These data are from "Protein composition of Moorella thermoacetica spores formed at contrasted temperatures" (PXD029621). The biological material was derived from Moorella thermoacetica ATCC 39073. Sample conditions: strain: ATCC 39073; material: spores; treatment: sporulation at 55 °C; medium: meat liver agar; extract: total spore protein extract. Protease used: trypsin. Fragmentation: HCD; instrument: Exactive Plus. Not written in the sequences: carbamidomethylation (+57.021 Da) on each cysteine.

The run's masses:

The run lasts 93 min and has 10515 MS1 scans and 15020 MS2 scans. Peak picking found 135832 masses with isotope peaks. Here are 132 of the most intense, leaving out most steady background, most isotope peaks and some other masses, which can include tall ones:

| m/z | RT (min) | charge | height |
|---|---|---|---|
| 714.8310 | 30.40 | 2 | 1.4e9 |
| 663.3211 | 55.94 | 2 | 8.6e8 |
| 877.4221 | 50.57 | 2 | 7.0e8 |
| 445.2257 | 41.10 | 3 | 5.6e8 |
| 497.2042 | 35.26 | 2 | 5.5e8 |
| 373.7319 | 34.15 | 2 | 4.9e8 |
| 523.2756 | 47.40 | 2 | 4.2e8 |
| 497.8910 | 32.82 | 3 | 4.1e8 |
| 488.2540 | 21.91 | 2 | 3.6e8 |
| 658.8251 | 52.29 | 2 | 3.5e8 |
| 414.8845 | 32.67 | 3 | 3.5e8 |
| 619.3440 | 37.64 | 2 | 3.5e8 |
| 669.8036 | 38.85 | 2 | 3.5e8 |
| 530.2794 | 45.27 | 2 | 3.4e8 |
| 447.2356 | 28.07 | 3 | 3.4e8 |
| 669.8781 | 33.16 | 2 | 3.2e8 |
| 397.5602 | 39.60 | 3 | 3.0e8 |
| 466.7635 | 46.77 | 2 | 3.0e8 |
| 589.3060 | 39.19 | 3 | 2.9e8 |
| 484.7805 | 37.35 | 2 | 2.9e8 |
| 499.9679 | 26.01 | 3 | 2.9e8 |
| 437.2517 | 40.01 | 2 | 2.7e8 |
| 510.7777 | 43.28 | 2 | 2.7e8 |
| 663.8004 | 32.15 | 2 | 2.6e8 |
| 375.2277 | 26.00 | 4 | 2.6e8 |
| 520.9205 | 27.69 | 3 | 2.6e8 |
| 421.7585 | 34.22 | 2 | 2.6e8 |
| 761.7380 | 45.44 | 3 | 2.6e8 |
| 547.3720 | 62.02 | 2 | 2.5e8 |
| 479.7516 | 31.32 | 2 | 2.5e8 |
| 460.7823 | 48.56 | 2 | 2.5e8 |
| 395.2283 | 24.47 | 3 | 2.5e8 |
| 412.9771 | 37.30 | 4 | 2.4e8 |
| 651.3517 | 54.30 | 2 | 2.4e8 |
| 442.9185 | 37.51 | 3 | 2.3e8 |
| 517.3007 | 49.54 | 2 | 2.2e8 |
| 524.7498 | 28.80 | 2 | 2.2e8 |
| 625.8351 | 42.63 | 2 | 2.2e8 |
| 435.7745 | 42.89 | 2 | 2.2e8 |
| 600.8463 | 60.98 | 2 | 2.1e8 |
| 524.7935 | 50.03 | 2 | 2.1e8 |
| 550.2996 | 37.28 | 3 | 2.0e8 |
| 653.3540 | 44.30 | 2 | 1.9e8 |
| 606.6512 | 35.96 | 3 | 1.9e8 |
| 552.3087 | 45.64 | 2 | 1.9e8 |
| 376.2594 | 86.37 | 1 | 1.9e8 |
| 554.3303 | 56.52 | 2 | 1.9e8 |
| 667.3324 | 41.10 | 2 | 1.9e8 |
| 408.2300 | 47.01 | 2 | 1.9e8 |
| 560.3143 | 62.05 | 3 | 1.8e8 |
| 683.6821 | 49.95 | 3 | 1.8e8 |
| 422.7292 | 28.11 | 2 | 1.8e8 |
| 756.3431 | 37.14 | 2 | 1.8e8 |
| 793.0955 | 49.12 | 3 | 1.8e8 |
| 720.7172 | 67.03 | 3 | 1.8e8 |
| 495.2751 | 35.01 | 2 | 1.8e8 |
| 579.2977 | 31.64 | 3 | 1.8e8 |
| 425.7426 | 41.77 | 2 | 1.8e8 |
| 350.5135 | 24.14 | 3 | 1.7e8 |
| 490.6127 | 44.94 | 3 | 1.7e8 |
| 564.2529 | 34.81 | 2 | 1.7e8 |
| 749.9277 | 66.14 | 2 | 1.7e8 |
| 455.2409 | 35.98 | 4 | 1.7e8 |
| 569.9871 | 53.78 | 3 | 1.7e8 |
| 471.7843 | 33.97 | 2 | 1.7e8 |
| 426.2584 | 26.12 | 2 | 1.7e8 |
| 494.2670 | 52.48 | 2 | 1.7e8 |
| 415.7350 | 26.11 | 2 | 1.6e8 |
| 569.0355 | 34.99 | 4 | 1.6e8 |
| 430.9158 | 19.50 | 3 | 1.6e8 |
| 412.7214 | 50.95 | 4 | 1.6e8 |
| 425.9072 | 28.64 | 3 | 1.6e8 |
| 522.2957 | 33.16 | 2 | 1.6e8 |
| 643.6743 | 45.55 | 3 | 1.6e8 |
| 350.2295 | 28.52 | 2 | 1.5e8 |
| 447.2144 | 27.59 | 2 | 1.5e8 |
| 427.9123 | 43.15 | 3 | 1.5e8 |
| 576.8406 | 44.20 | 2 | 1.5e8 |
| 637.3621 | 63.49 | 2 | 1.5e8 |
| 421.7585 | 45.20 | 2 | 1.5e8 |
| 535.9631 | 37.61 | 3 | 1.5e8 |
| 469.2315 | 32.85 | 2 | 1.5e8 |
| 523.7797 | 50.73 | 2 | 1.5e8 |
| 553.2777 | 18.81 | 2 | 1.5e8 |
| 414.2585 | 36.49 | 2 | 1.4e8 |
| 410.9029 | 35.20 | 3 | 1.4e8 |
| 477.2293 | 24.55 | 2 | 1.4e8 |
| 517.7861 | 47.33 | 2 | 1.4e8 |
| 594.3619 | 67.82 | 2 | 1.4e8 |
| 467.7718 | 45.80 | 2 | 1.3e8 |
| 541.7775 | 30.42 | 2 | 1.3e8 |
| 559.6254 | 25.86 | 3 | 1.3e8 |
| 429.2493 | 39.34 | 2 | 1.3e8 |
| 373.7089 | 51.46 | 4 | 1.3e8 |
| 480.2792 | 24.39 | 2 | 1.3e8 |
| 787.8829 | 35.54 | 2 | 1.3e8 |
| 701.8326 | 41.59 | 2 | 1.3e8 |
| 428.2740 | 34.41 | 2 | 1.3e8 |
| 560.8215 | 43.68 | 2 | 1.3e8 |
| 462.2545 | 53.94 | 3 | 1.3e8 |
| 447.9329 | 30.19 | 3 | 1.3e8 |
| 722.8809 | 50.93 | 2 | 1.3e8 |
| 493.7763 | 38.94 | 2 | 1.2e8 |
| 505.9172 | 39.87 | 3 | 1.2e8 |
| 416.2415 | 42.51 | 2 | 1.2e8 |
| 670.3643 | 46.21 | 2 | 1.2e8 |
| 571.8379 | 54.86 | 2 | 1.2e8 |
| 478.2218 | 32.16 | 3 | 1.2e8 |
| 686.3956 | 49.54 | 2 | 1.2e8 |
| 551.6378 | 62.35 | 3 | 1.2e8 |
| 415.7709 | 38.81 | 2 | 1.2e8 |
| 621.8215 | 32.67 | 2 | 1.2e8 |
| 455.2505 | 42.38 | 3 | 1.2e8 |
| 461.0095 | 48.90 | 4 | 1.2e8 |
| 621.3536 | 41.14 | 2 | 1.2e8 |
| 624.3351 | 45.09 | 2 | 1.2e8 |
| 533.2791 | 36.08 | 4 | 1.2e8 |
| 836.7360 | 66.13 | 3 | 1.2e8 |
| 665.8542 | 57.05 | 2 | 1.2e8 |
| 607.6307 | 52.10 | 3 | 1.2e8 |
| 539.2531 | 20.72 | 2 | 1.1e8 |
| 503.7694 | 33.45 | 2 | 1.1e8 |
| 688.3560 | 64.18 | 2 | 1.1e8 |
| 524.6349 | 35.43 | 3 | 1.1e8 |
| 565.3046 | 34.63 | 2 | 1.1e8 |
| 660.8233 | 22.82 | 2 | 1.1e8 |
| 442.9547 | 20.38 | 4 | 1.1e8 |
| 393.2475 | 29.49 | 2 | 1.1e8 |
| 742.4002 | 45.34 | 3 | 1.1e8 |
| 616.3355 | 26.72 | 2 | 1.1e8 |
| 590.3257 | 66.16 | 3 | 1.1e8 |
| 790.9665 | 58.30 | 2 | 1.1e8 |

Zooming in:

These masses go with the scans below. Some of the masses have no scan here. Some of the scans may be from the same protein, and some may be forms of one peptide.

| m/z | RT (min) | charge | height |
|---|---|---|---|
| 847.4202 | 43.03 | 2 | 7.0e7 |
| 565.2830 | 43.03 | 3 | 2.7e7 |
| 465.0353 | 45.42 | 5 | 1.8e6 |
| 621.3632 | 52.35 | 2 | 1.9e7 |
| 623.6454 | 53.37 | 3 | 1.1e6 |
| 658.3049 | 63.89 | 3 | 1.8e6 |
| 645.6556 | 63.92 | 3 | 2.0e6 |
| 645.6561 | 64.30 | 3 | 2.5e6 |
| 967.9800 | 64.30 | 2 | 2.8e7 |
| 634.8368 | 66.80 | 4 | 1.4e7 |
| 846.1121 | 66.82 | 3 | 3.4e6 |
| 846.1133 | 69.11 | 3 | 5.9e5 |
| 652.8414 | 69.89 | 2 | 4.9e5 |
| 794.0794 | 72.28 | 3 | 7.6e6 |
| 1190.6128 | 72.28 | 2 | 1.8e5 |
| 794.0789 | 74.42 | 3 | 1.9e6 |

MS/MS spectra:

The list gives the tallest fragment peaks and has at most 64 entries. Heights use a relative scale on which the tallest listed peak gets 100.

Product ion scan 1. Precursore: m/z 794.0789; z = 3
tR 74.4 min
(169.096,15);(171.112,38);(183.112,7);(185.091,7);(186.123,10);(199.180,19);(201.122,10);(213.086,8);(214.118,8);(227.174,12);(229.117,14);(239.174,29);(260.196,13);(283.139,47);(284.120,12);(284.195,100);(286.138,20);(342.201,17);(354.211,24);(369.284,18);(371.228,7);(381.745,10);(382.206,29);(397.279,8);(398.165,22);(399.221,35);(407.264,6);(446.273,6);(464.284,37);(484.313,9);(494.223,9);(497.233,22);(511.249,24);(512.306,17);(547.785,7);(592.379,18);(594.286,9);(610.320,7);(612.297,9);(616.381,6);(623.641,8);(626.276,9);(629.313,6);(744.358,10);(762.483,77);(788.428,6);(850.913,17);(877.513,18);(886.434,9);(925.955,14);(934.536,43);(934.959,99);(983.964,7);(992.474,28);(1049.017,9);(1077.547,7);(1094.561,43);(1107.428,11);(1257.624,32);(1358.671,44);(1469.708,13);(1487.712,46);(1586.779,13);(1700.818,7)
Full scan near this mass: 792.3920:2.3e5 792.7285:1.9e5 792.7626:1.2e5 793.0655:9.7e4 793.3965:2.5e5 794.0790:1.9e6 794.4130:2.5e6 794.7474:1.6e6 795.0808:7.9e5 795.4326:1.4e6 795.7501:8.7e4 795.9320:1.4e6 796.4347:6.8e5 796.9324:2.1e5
Candidate sequences: {"LGLLDPANVETYCGDGLKGFLK": "99%"}
Source protein: Carbon monoxide dehydrogenase/acetyl-CoA synthase subunit beta (P27989)
Fragment matches: {"169.096": "internal-PA", "171.112": "b2", "185.091": "internal-DP-28", "186.123": "internal-KG", "199.180": "internal-LL-28", "201.122": "internal-LD-28", "213.086": "internal-DP", "214.118": "internal-NV", "227.174": "internal-LL", "229.117": "internal-LD", "260.196": "y2", "283.139": "internal-PAN", "284.195": "b3", "286.138": "internal-DGL", "342.201": "internal-LLD", "369.284": "a4", "381.745": "y7^2", "382.206": "internal-PANV", "397.279": "b4", "398.165": "internal-DPAN", "399.221": "internal-GLLD", "407.264": "y3", "446.273": "y4-18", "464.284": "y4", "484.313": "a5", "511.249": "internal-PANVE", "512.306": "b5", "547.785": "y10^2", "592.379": "y5", "612.297": "internal-PANVET", "629.313": "y11^2", "744.358": "y13^2", "762.483": "y7", "850.913": "y15^2", "877.513": "y8", "886.434": "y16^2", "925.955": "y17-18^2", "934.536": "y9", "934.959": "y17^2", "983.964": "y18-17^2", "992.474": "y18^2", "1049.017": "y19^2", "1094.561": "y10", "1257.624": "y11", "1358.671": "y12", "1469.708": "y13-18", "1487.712": "y13", "1586.779": "y14", "1700.818": "y15"}

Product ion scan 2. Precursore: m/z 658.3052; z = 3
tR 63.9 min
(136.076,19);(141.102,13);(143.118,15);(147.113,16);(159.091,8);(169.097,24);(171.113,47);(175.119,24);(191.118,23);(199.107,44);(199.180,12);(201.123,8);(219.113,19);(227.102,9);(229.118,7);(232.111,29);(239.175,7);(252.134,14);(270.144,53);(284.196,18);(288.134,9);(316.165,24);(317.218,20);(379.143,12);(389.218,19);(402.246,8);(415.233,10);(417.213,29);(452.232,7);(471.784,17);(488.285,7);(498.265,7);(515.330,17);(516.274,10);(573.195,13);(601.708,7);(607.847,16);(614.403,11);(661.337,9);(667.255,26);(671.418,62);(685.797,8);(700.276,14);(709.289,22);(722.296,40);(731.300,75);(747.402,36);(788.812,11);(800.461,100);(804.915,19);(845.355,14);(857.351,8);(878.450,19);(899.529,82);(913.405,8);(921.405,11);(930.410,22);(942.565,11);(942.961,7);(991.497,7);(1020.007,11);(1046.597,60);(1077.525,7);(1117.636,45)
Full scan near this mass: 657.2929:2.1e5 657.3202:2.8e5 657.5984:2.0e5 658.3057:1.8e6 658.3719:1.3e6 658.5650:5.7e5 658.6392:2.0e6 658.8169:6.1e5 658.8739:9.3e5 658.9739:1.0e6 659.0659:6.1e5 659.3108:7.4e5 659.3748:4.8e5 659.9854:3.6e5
Candidate sequences: {"LGLLDPANVETYCGDGLK with a calcium ion in place of two protons (+37.947 Da); the site is not settled": "40%"}
Source protein: Carbon monoxide dehydrogenase/acetyl-CoA synthase subunit beta (P27989), if the peptide is right
Fragment matches: {"136.076": "Imm-Y", "143.118": "a2", "147.113": "y1", "171.113": "b2", "284.196": "b3", "317.218": "y3", "722.296": "y13-18^2", "731.300": "y13^2", "788.812": "y14^2", "845.355": "y15^2", "913.405": "y8", "921.405": "y17-18^2", "930.410": "y17^2"}

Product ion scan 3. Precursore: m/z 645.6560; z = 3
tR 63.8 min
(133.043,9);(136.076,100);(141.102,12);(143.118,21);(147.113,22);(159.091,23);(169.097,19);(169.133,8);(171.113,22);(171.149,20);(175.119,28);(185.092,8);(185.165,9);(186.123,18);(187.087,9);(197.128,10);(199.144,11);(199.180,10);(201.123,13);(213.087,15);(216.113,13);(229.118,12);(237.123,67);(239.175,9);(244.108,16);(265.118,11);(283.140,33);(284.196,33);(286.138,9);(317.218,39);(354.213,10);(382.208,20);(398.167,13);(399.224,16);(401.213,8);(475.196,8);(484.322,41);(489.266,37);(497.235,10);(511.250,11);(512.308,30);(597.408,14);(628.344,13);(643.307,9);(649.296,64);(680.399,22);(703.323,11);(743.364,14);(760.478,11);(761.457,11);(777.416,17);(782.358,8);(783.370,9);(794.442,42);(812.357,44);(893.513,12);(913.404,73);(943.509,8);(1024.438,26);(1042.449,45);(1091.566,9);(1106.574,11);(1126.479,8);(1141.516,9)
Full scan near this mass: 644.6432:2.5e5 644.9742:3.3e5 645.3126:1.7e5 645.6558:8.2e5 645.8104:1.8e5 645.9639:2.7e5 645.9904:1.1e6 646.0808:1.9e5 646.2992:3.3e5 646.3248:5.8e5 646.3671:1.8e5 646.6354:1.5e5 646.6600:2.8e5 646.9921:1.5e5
Against scan 1, the neutral mass is about 445.27 Da lighter. Shared peaks include scan 1's b2, b3 and b5. Moved by the same mass: scan 1's y5 to 147.113 (y1 here), y7 to 317.218 (y3 here), y9 to 489.266 (y5 here), y10 to 649.296 (y6 here), y11 to 812.357 (y7 here).
Candidate sequences: {"LGLLDPANVETYCGDGLK": "99%"}
Source protein: Carbon monoxide dehydrogenase/acetyl-CoA synthase subunit beta (P27989)
Fragment matches: {"133.043": "Imm-C(cam)", "136.076": "Imm-Y", "141.102": "internal-PA-28", "143.118": "a2", "147.113": "y1", "169.097": "internal-PA", "171.113": "b2", "185.092": "internal-DP-28", "201.123": "internal-LD-28", "213.087": "internal-DP", "229.118": "internal-LD", "237.123": "internal-TY-28", "265.118": "internal-TY", "283.140": "internal-PAN", "284.196": "b3", "286.138": "internal-DGL", "317.218": "y3", "382.208": "internal-PANV", "398.167": "y7-17^2", "399.224": "internal-GLLD", "489.266": "y5", "511.250": "internal-PANVE", "512.308": "b5", "649.296": "y6", "680.399": "b7", "703.323": "y13-18^2", "777.416": "b8-17", "794.442": "b8", "812.357": "y7", "893.513": "b9", "913.404": "y8", "1024.438": "y9-18", "1042.449": "y9", "1106.574": "b11-17", "1141.516": "y10"}

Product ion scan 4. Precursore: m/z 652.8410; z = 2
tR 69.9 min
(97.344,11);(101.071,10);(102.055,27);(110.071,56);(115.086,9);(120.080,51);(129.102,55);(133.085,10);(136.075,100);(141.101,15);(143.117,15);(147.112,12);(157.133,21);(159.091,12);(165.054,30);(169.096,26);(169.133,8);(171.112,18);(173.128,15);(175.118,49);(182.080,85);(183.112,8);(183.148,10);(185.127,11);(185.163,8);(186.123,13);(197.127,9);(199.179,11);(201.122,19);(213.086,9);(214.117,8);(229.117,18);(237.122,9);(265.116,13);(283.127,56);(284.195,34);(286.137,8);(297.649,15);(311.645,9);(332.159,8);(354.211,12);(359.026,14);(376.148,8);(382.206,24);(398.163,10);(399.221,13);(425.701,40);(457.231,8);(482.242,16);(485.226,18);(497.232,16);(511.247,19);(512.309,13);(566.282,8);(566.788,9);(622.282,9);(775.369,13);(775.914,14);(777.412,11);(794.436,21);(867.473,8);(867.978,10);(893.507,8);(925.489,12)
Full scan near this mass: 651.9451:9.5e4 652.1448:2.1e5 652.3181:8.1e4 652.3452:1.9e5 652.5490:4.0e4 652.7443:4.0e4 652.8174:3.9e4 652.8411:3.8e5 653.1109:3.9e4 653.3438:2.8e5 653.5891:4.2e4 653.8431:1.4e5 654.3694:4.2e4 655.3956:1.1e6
Relative to scan 3, this peptide measures about 630.28 Da lighter. Shared peaks include scan 3's b2, b3, b5, b8 and b9. Moved by the same mass: scan 3's y7 to 182.080 (y1 here), y8 to 283.127 (y2 here).
Candidate sequences: {"LGLLDPANVETY": "99%"}
Source protein: Carbon monoxide dehydrogenase/acetyl-CoA synthase subunit beta (P27989)
Fragment matches: {"102.055": "Imm-E", "136.075": "Imm-Y", "143.117": "a2", "171.112": "b2", "182.080": "y1", "265.116": "y2-18", "283.127": "y2", "284.195": "b3", "382.206": "internal-PANV", "398.163": "internal-DPAN", "399.221": "internal-GLLD", "511.247": "internal-PANVE", "512.309": "b5", "775.369": "y7-18", "777.412": "b8-17", "794.436": "b8", "893.507": "b9"}

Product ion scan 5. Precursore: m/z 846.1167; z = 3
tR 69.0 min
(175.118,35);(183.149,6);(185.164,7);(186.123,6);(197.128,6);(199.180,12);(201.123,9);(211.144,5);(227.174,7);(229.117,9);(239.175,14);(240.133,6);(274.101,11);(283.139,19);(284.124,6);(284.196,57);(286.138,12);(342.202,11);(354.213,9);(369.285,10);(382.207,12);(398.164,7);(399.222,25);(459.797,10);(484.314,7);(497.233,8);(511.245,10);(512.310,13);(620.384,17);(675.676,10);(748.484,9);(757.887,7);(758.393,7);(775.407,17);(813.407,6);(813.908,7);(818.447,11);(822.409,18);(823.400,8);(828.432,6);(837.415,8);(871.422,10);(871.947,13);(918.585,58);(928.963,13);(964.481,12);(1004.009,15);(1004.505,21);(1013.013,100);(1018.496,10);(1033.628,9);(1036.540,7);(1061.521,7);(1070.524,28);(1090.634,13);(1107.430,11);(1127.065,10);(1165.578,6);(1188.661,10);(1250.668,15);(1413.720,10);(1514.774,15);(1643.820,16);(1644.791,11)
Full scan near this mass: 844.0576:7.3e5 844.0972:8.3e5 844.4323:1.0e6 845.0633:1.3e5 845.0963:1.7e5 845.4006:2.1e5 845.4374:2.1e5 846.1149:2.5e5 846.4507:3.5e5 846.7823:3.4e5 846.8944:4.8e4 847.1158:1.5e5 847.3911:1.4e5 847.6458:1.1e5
Relative to scan 1, the neutral mass is about 156.11 Da heavier. The peaks in common include scan 1's b3 and b5. Shifted by that mass, divided by the ion's charge: scan 1's y4 to 620.384 (y5 here), y5 to 748.484 (y6 here), y7 to 918.585 (y8 here), y7^2 to 459.797 (y8^2 here), y8 to 1033.628 (y9 here).
Candidate sequences: {"LGLLDPANVETYCGDGLKGFLKR": "99%"}
Source protein: Carbon monoxide dehydrogenase/acetyl-CoA synthase subunit beta (P27989)
Fragment matches: {"175.118": "y1", "186.123": "internal-KG", "199.180": "internal-LL-28", "201.123": "internal-LD-28", "227.174": "internal-LL", "229.117": "internal-LD", "283.139": "internal-PAN", "284.124": "internal-DPA", "284.196": "b3", "286.138": "internal-DGL", "342.202": "internal-LLD", "382.207": "internal-PANV", "398.164": "internal-DPAN", "399.222": "internal-GLLD", "459.797": "y8^2", "484.314": "a5", "512.310": "b5", "620.384": "y5", "748.484": "y6", "757.887": "y13^2", "758.393": "y13^2 iso1", "813.407": "y14-18^2", "813.908": "y14-17^2", "822.409": "y14^2", "871.947": "y15^2", "918.585": "y8", "928.963": "y16^2", "964.481": "y17^2", "1004.009": "y18-18^2", "1004.505": "y18-17^2", "1013.013": "y18^2", "1033.628": "y9", "1061.521": "y19-18^2", "1070.524": "y19^2", "1090.634": "y10", "1127.065": "y20^2", "1250.668": "y11", "1413.720": "y12", "1514.774": "y13", "1643.820": "y14"}

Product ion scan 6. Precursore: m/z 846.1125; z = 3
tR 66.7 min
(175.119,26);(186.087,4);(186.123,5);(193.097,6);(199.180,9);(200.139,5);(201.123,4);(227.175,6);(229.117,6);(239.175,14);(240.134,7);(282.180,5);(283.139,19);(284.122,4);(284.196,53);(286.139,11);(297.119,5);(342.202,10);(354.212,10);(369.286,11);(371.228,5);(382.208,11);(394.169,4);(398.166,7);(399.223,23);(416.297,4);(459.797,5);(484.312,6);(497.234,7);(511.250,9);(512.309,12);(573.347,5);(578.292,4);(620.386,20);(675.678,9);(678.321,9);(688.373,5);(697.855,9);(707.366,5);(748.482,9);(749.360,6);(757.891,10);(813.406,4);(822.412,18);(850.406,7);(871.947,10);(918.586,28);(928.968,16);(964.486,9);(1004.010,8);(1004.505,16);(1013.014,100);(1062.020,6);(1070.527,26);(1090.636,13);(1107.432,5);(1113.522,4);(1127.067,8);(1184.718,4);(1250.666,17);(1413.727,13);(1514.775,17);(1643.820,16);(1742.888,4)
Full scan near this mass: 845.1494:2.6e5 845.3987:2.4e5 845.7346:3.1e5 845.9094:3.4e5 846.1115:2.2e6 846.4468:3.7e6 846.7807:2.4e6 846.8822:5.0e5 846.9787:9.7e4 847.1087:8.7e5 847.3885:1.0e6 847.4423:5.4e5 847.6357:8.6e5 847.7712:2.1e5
The same precursor as scan 5, but 2 min earlier. The peaks in common include that scan's y14, y14^2, y15^2, y16^2, y17^2, y18^2, y19^2 and y20^2.
Candidate sequences: {"LGLLDPANVETYCGDGLKGFLKR": "99%"}
Source protein: Carbon monoxide dehydrogenase/acetyl-CoA synthase subunit beta (P27989)
Fragment matches: {"175.119": "y1", "186.087": "internal-AN", "186.123": "internal-KG", "199.180": "internal-LL-28", "200.139": "y3-17^2", "201.123": "internal-LD-28", "227.175": "internal-LL", "229.117": "internal-LD", "283.139": "internal-PAN", "284.122": "internal-DPA", "284.196": "b3", "286.139": "internal-DGL", "342.202": "internal-LLD", "382.208": "internal-PANV", "398.166": "internal-DPAN", "399.223": "internal-GLLD", "416.297": "y3", "459.797": "y8^2", "484.312": "a5", "511.250": "internal-PANVE", "512.309": "b5", "620.386": "y5", "707.366": "y12^2", "748.482": "y6", "757.891": "y13^2", "813.406": "y14-18^2", "822.412": "y14^2", "871.947": "y15^2", "918.586": "y8", "928.968": "y16^2", "964.486": "y17^2", "1004.010": "y18-18^2", "1004.505": "y18-17^2", "1013.014": "y18^2", "1062.020": "y19-17^2", "1070.527": "y19^2", "1090.636": "y10", "1127.067": "y20^2", "1250.666": "y11", "1413.727": "y12", "1514.775": "y13", "1643.820": "y14", "1742.888": "y15"}

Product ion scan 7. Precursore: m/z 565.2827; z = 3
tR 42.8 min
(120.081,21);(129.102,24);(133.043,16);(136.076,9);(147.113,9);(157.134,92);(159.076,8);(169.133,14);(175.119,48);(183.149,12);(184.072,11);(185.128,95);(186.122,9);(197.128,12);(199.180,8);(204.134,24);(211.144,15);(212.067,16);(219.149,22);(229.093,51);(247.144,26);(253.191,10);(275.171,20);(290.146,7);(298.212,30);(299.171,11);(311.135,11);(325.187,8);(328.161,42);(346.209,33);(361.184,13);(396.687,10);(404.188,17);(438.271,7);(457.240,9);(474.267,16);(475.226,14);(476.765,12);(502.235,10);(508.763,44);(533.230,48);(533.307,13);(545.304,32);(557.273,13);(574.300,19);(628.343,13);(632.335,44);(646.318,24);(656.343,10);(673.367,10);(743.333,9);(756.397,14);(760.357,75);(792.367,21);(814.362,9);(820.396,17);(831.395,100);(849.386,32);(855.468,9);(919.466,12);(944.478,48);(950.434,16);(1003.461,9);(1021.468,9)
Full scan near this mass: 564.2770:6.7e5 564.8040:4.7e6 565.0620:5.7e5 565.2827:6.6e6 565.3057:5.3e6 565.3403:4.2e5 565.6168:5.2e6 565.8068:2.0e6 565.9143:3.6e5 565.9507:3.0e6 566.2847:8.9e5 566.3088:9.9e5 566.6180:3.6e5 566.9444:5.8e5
Candidate sequences: {"NNVFVVATGCSAQAAGK": "99%"}
Source protein: Carbon monoxide dehydrogenase/acetyl-CoA synthase subunit beta (P27989)
Fragment matches: {"120.081": "Imm-F", "129.102": "y1-18", "133.043": "Imm-C(cam)", "147.113": "y1", "186.122": "y2-18", "204.134": "y2", "212.067": "b2-17", "229.093": "b2", "275.171": "y3", "311.135": "b3-17", "328.161": "b3", "346.209": "y4", "396.687": "y8^2", "457.240": "y5-17", "474.267": "y5", "475.226": "b4", "502.235": "y11-18^2", "545.304": "y6", "557.273": "b5-17", "574.300": "b5", "632.335": "y7", "656.343": "b6-17", "673.367": "b6", "792.367": "y8", "849.386": "y9", "950.434": "y10", "1003.461": "y11-18", "1021.468": "y11"}
Another precursor seems to contribute: ALLANIENDR (2+, m/z 564.80): y1 175.119, b2 185.128, y2 290.146, b3 298.212, y3 404.188, y4 533.230, y5 646.318, y6 760.357, y7 831.395, y8 944.478

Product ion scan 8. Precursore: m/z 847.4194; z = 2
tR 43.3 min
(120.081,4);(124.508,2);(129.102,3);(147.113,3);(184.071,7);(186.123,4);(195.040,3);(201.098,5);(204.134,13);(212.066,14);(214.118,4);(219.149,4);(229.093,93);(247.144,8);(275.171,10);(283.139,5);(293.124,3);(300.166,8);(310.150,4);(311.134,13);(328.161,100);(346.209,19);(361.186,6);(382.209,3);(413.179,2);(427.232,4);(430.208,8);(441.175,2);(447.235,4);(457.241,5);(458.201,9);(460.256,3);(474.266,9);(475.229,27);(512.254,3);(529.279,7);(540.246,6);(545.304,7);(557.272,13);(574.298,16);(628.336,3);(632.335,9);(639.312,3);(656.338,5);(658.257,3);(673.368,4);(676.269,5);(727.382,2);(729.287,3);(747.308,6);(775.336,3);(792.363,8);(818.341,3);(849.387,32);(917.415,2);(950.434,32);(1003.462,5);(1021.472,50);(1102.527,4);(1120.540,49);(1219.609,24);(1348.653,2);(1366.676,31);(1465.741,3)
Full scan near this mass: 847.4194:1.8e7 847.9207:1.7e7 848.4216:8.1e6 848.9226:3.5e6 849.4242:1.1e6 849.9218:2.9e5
The same neutral mass as scan 7, at another charge and at about the same time. Shared peaks include that scan's y4, y5, y6, y7, y8, y9, y10 and y11.
Candidate sequences: {"NNVFVVATGCSAQAAGK": "99%"}
Source protein: Carbon monoxide dehydrogenase/acetyl-CoA synthase subunit beta (P27989)
Fragment matches: {"120.081": "Imm-F", "129.102": "y1-18", "147.113": "y1", "186.123": "y2-18", "201.098": "a2", "204.134": "y2", "212.066": "b2-17", "214.118": "internal-NV", "219.149": "internal-VF-28", "229.093": "b2", "247.144": "internal-VF", "275.171": "y3", "300.166": "a3", "310.150": "b3-18", "311.134": "b3-17", "328.161": "b3", "346.209": "y4", "361.186": "internal-NVF", "447.235": "a4", "457.241": "y5-17", "458.201": "b4-17", "460.256": "internal-NVFV", "474.266": "y5", "475.229": "b4", "545.304": "y6", "557.272": "b5-17", "574.298": "b5", "632.335": "y7", "656.338": "b6-17", "673.368": "b6", "727.382": "b7-17", "775.336": "y8-17", "792.363": "y8", "849.387": "y9", "950.434": "y10", "1003.462": "y11-18", "1021.472": "y11", "1102.527": "y12-18", "1120.540": "y12", "1219.609": "y13", "1366.676": "y14", "1465.741": "y15"}

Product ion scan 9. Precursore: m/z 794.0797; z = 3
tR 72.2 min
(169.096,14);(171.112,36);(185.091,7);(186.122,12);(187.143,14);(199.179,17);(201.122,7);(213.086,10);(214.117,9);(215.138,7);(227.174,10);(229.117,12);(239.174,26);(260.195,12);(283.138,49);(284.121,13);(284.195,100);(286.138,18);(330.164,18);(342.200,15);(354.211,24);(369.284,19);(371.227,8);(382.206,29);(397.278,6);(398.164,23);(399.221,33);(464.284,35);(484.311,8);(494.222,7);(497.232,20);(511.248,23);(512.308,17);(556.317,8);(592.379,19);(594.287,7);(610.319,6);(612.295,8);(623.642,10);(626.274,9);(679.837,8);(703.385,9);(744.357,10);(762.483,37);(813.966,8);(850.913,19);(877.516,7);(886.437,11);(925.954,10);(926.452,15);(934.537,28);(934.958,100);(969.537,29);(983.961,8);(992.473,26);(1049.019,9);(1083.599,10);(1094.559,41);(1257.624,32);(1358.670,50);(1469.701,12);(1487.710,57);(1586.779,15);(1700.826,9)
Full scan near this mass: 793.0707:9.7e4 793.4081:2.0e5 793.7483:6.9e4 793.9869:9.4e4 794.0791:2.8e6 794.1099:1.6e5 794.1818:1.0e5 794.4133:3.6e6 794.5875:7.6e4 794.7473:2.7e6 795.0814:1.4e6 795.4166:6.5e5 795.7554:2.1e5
Same precursor as scan 1, but 2 min earlier. Recurring here: scan 1's y13^2, y14, y15, y15^2, y16^2, y17^2, y18^2 and y19^2.
Candidate sequences: {"LGLLDPANVETYCGDGLKGFLK": "99%"}
Source protein: Carbon monoxide dehydrogenase/acetyl-CoA synthase subunit beta (P27989)
Fragment matches: {"169.096": "internal-PA", "171.112": "b2", "185.091": "internal-DP-28", "186.122": "internal-KG", "199.179": "internal-LL-28", "201.122": "internal-LD-28", "213.086": "internal-DP", "214.117": "internal-NV", "227.174": "internal-LL", "229.117": "internal-LD", "260.195": "y2", "283.138": "internal-PAN", "284.121": "internal-DPA", "284.195": "b3", "286.138": "internal-DGL", "330.164": "internal-VET", "342.200": "internal-LLD", "369.284": "a4", "382.206": "internal-PANV", "397.278": "b4", "398.164": "internal-DPAN", "399.221": "internal-GLLD", "464.284": "y4", "484.311": "a5", "511.248": "internal-PANVE", "512.308": "b5", "592.379": "y5", "612.295": "internal-PANVET", "679.837": "y12^2", "744.357": "y13^2", "762.483": "y7", "850.913": "y15^2", "877.516": "y8", "886.437": "y16^2", "925.954": "y17-18^2", "926.452": "y17-17^2", "934.537": "y9", "934.958": "y17^2", "983.961": "y18-17^2", "992.473": "y18^2", "1049.019": "y19^2", "1094.559": "y10", "1257.624": "y11", "1358.670": "y12", "1469.701": "y13-18", "1487.710": "y13", "1586.779": "y14", "1700.826": "y15"}

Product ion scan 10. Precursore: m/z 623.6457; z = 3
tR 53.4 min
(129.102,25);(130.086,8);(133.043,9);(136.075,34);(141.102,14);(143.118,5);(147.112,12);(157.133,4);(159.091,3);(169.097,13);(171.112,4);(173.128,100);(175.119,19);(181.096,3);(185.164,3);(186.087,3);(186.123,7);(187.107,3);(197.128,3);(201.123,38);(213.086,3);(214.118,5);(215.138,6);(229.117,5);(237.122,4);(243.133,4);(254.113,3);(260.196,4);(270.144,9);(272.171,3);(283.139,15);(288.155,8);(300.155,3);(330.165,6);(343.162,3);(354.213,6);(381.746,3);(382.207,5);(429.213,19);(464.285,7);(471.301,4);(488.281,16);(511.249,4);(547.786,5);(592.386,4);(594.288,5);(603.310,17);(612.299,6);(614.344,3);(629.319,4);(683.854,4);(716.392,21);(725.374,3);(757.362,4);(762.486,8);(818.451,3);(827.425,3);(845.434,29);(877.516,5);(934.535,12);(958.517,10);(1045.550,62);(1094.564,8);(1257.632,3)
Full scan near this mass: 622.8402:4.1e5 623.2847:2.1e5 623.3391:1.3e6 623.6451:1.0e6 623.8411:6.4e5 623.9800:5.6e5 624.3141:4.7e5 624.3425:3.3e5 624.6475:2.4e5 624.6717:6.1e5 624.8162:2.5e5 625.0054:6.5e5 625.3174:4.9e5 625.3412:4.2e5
Against scan 1, the neutral mass is about 511.30 Da lighter. Shared peaks include scan 1's y7, y7^2, y8, y9, y10, y10^2, y11 and y11^2.
Candidate sequences: {"PANVETYCGDGLKGFLK": "99%"}
Source protein: Carbon monoxide dehydrogenase/acetyl-CoA synthase subunit beta (P27989)
Fragment matches: {"129.102": "y1-18", "130.086": "y1-17", "133.043": "Imm-C(cam)", "136.075": "Imm-Y", "141.102": "a2", "147.112": "y1", "169.097": "b2", "260.196": "y2", "283.139": "b3", "330.165": "internal-VET", "343.162": "internal-NVE", "354.213": "a4", "381.746": "y7^2", "382.207": "b4", "464.285": "y4", "511.249": "b5", "547.786": "y10^2", "592.386": "y5", "594.288": "b6-18", "612.299": "b6", "629.319": "y11^2", "762.486": "y7", "877.516": "y8", "934.535": "y9", "1094.564": "y10", "1257.632": "y11"}

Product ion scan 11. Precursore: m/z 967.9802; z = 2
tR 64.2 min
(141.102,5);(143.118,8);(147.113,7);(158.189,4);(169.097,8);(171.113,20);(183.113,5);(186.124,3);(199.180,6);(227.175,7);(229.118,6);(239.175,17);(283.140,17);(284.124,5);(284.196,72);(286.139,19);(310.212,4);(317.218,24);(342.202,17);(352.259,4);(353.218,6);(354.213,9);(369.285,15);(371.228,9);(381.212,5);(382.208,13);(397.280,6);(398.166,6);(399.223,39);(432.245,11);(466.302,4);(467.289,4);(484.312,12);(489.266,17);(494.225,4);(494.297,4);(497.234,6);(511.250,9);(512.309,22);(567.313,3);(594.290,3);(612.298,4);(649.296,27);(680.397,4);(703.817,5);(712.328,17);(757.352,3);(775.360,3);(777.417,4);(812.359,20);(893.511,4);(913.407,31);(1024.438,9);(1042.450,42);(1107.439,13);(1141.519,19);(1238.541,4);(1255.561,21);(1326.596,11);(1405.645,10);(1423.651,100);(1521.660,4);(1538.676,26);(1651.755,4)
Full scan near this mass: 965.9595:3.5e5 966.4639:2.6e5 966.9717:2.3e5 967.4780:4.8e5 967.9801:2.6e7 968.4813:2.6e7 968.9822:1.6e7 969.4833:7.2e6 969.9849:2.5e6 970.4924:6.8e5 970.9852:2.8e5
The same neutral mass as scan 3, in a different charge state and at about the same time. The peaks in common include scan 3's y1, y3, y5, y6, y7, y8, y9 and y10.
Candidate sequences: {"LGLLDPANVETYCGDGLK": "99%"}
Source protein: Carbon monoxide dehydrogenase/acetyl-CoA synthase subunit beta (P27989)
Fragment matches: {"141.102": "internal-PA-28", "143.118": "a2", "147.113": "y1", "169.097": "internal-PA", "171.113": "b2", "199.180": "internal-LL-28", "227.175": "internal-LL", "229.118": "internal-LD", "283.140": "internal-PAN", "284.124": "internal-DPA", "284.196": "b3", "286.139": "internal-DGL", "317.218": "y3", "342.202": "internal-LLD", "369.285": "a4", "382.208": "internal-PANV", "397.280": "b4", "398.166": "internal-DPAN", "399.223": "internal-GLLD", "432.245": "y4", "484.312": "a5", "489.266": "y5", "494.297": "b5-18", "511.250": "internal-PANVE", "512.309": "b5", "612.298": "internal-PANVET", "649.296": "y6", "680.397": "b7", "703.817": "y13-17^2", "712.328": "y13^2", "777.417": "b8-17", "812.359": "y7", "893.511": "b9", "913.407": "y8", "1024.438": "y9-18", "1042.450": "y9", "1141.519": "y10", "1238.541": "y11-17", "1255.561": "y11", "1326.596": "y12", "1405.645": "y13-18", "1423.651": "y13", "1521.660": "y14-17", "1538.676": "y14", "1651.755": "y15"}

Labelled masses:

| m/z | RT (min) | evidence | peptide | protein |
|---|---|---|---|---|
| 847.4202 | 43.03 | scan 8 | NNVFVVATGCSAQAAGK | Carbon monoxide dehydrogenase/acetyl-CoA synthase subunit beta (P27989) |
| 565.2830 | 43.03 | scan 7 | NNVFVVATGCSAQAAGK | Carbon monoxide dehydrogenase/acetyl-CoA synthase subunit beta (P27989) |
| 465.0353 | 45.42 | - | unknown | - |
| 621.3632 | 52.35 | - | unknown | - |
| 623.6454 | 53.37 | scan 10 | PANVETYCGDGLKGFLK | Carbon monoxide dehydrogenase/acetyl-CoA synthase subunit beta (P27989) |
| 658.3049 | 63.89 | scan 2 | LGLLDPANVETYCGDGLK and a calcium ion in place of two protons (+37.947 Da), position not fixed by the fragments (only a guess) | Carbon monoxide dehydrogenase/acetyl-CoA synthase subunit beta (P27989), if the peptide is right |
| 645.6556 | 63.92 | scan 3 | LGLLDPANVETYCGDGLK | Carbon monoxide dehydrogenase/acetyl-CoA synthase subunit beta (P27989) |
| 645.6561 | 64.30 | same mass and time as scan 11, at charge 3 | LGLLDPANVETYCGDGLK | Carbon monoxide dehydrogenase/acetyl-CoA synthase subunit beta (P27989) |
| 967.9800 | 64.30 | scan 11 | LGLLDPANVETYCGDGLK | Carbon monoxide dehydrogenase/acetyl-CoA synthase subunit beta (P27989) |
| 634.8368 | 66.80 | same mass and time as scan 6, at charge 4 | LGLLDPANVETYCGDGLKGFLKR | Carbon monoxide dehydrogenase/acetyl-CoA synthase subunit beta (P27989) |
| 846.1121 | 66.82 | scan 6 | LGLLDPANVETYCGDGLKGFLKR | Carbon monoxide dehydrogenase/acetyl-CoA synthase subunit beta (P27989) |
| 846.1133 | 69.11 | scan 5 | LGLLDPANVETYCGDGLKGFLKR | Carbon monoxide dehydrogenase/acetyl-CoA synthase subunit beta (P27989) |
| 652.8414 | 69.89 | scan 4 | LGLLDPANVETY | Carbon monoxide dehydrogenase/acetyl-CoA synthase subunit beta (P27989) |
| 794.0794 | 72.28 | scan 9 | LGLLDPANVETYCGDGLKGFLK | Carbon monoxide dehydrogenase/acetyl-CoA synthase subunit beta (P27989) |
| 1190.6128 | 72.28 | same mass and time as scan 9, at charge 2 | LGLLDPANVETYCGDGLKGFLK | Carbon monoxide dehydrogenase/acetyl-CoA synthase subunit beta (P27989) |
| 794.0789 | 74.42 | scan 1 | LGLLDPANVETYCGDGLKGFLK | Carbon monoxide dehydrogenase/acetyl-CoA synthase subunit beta (P27989) |

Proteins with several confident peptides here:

- Scans 1, 3, 4, 5, 6, 7, 8, 9, 10 and 11: 6 peptides of Carbon monoxide dehydrogenase/acetyl-CoA synthase subunit beta (P27989). These scans cover residues 491-530 of its 674 residues. Scan 2 may belong here too.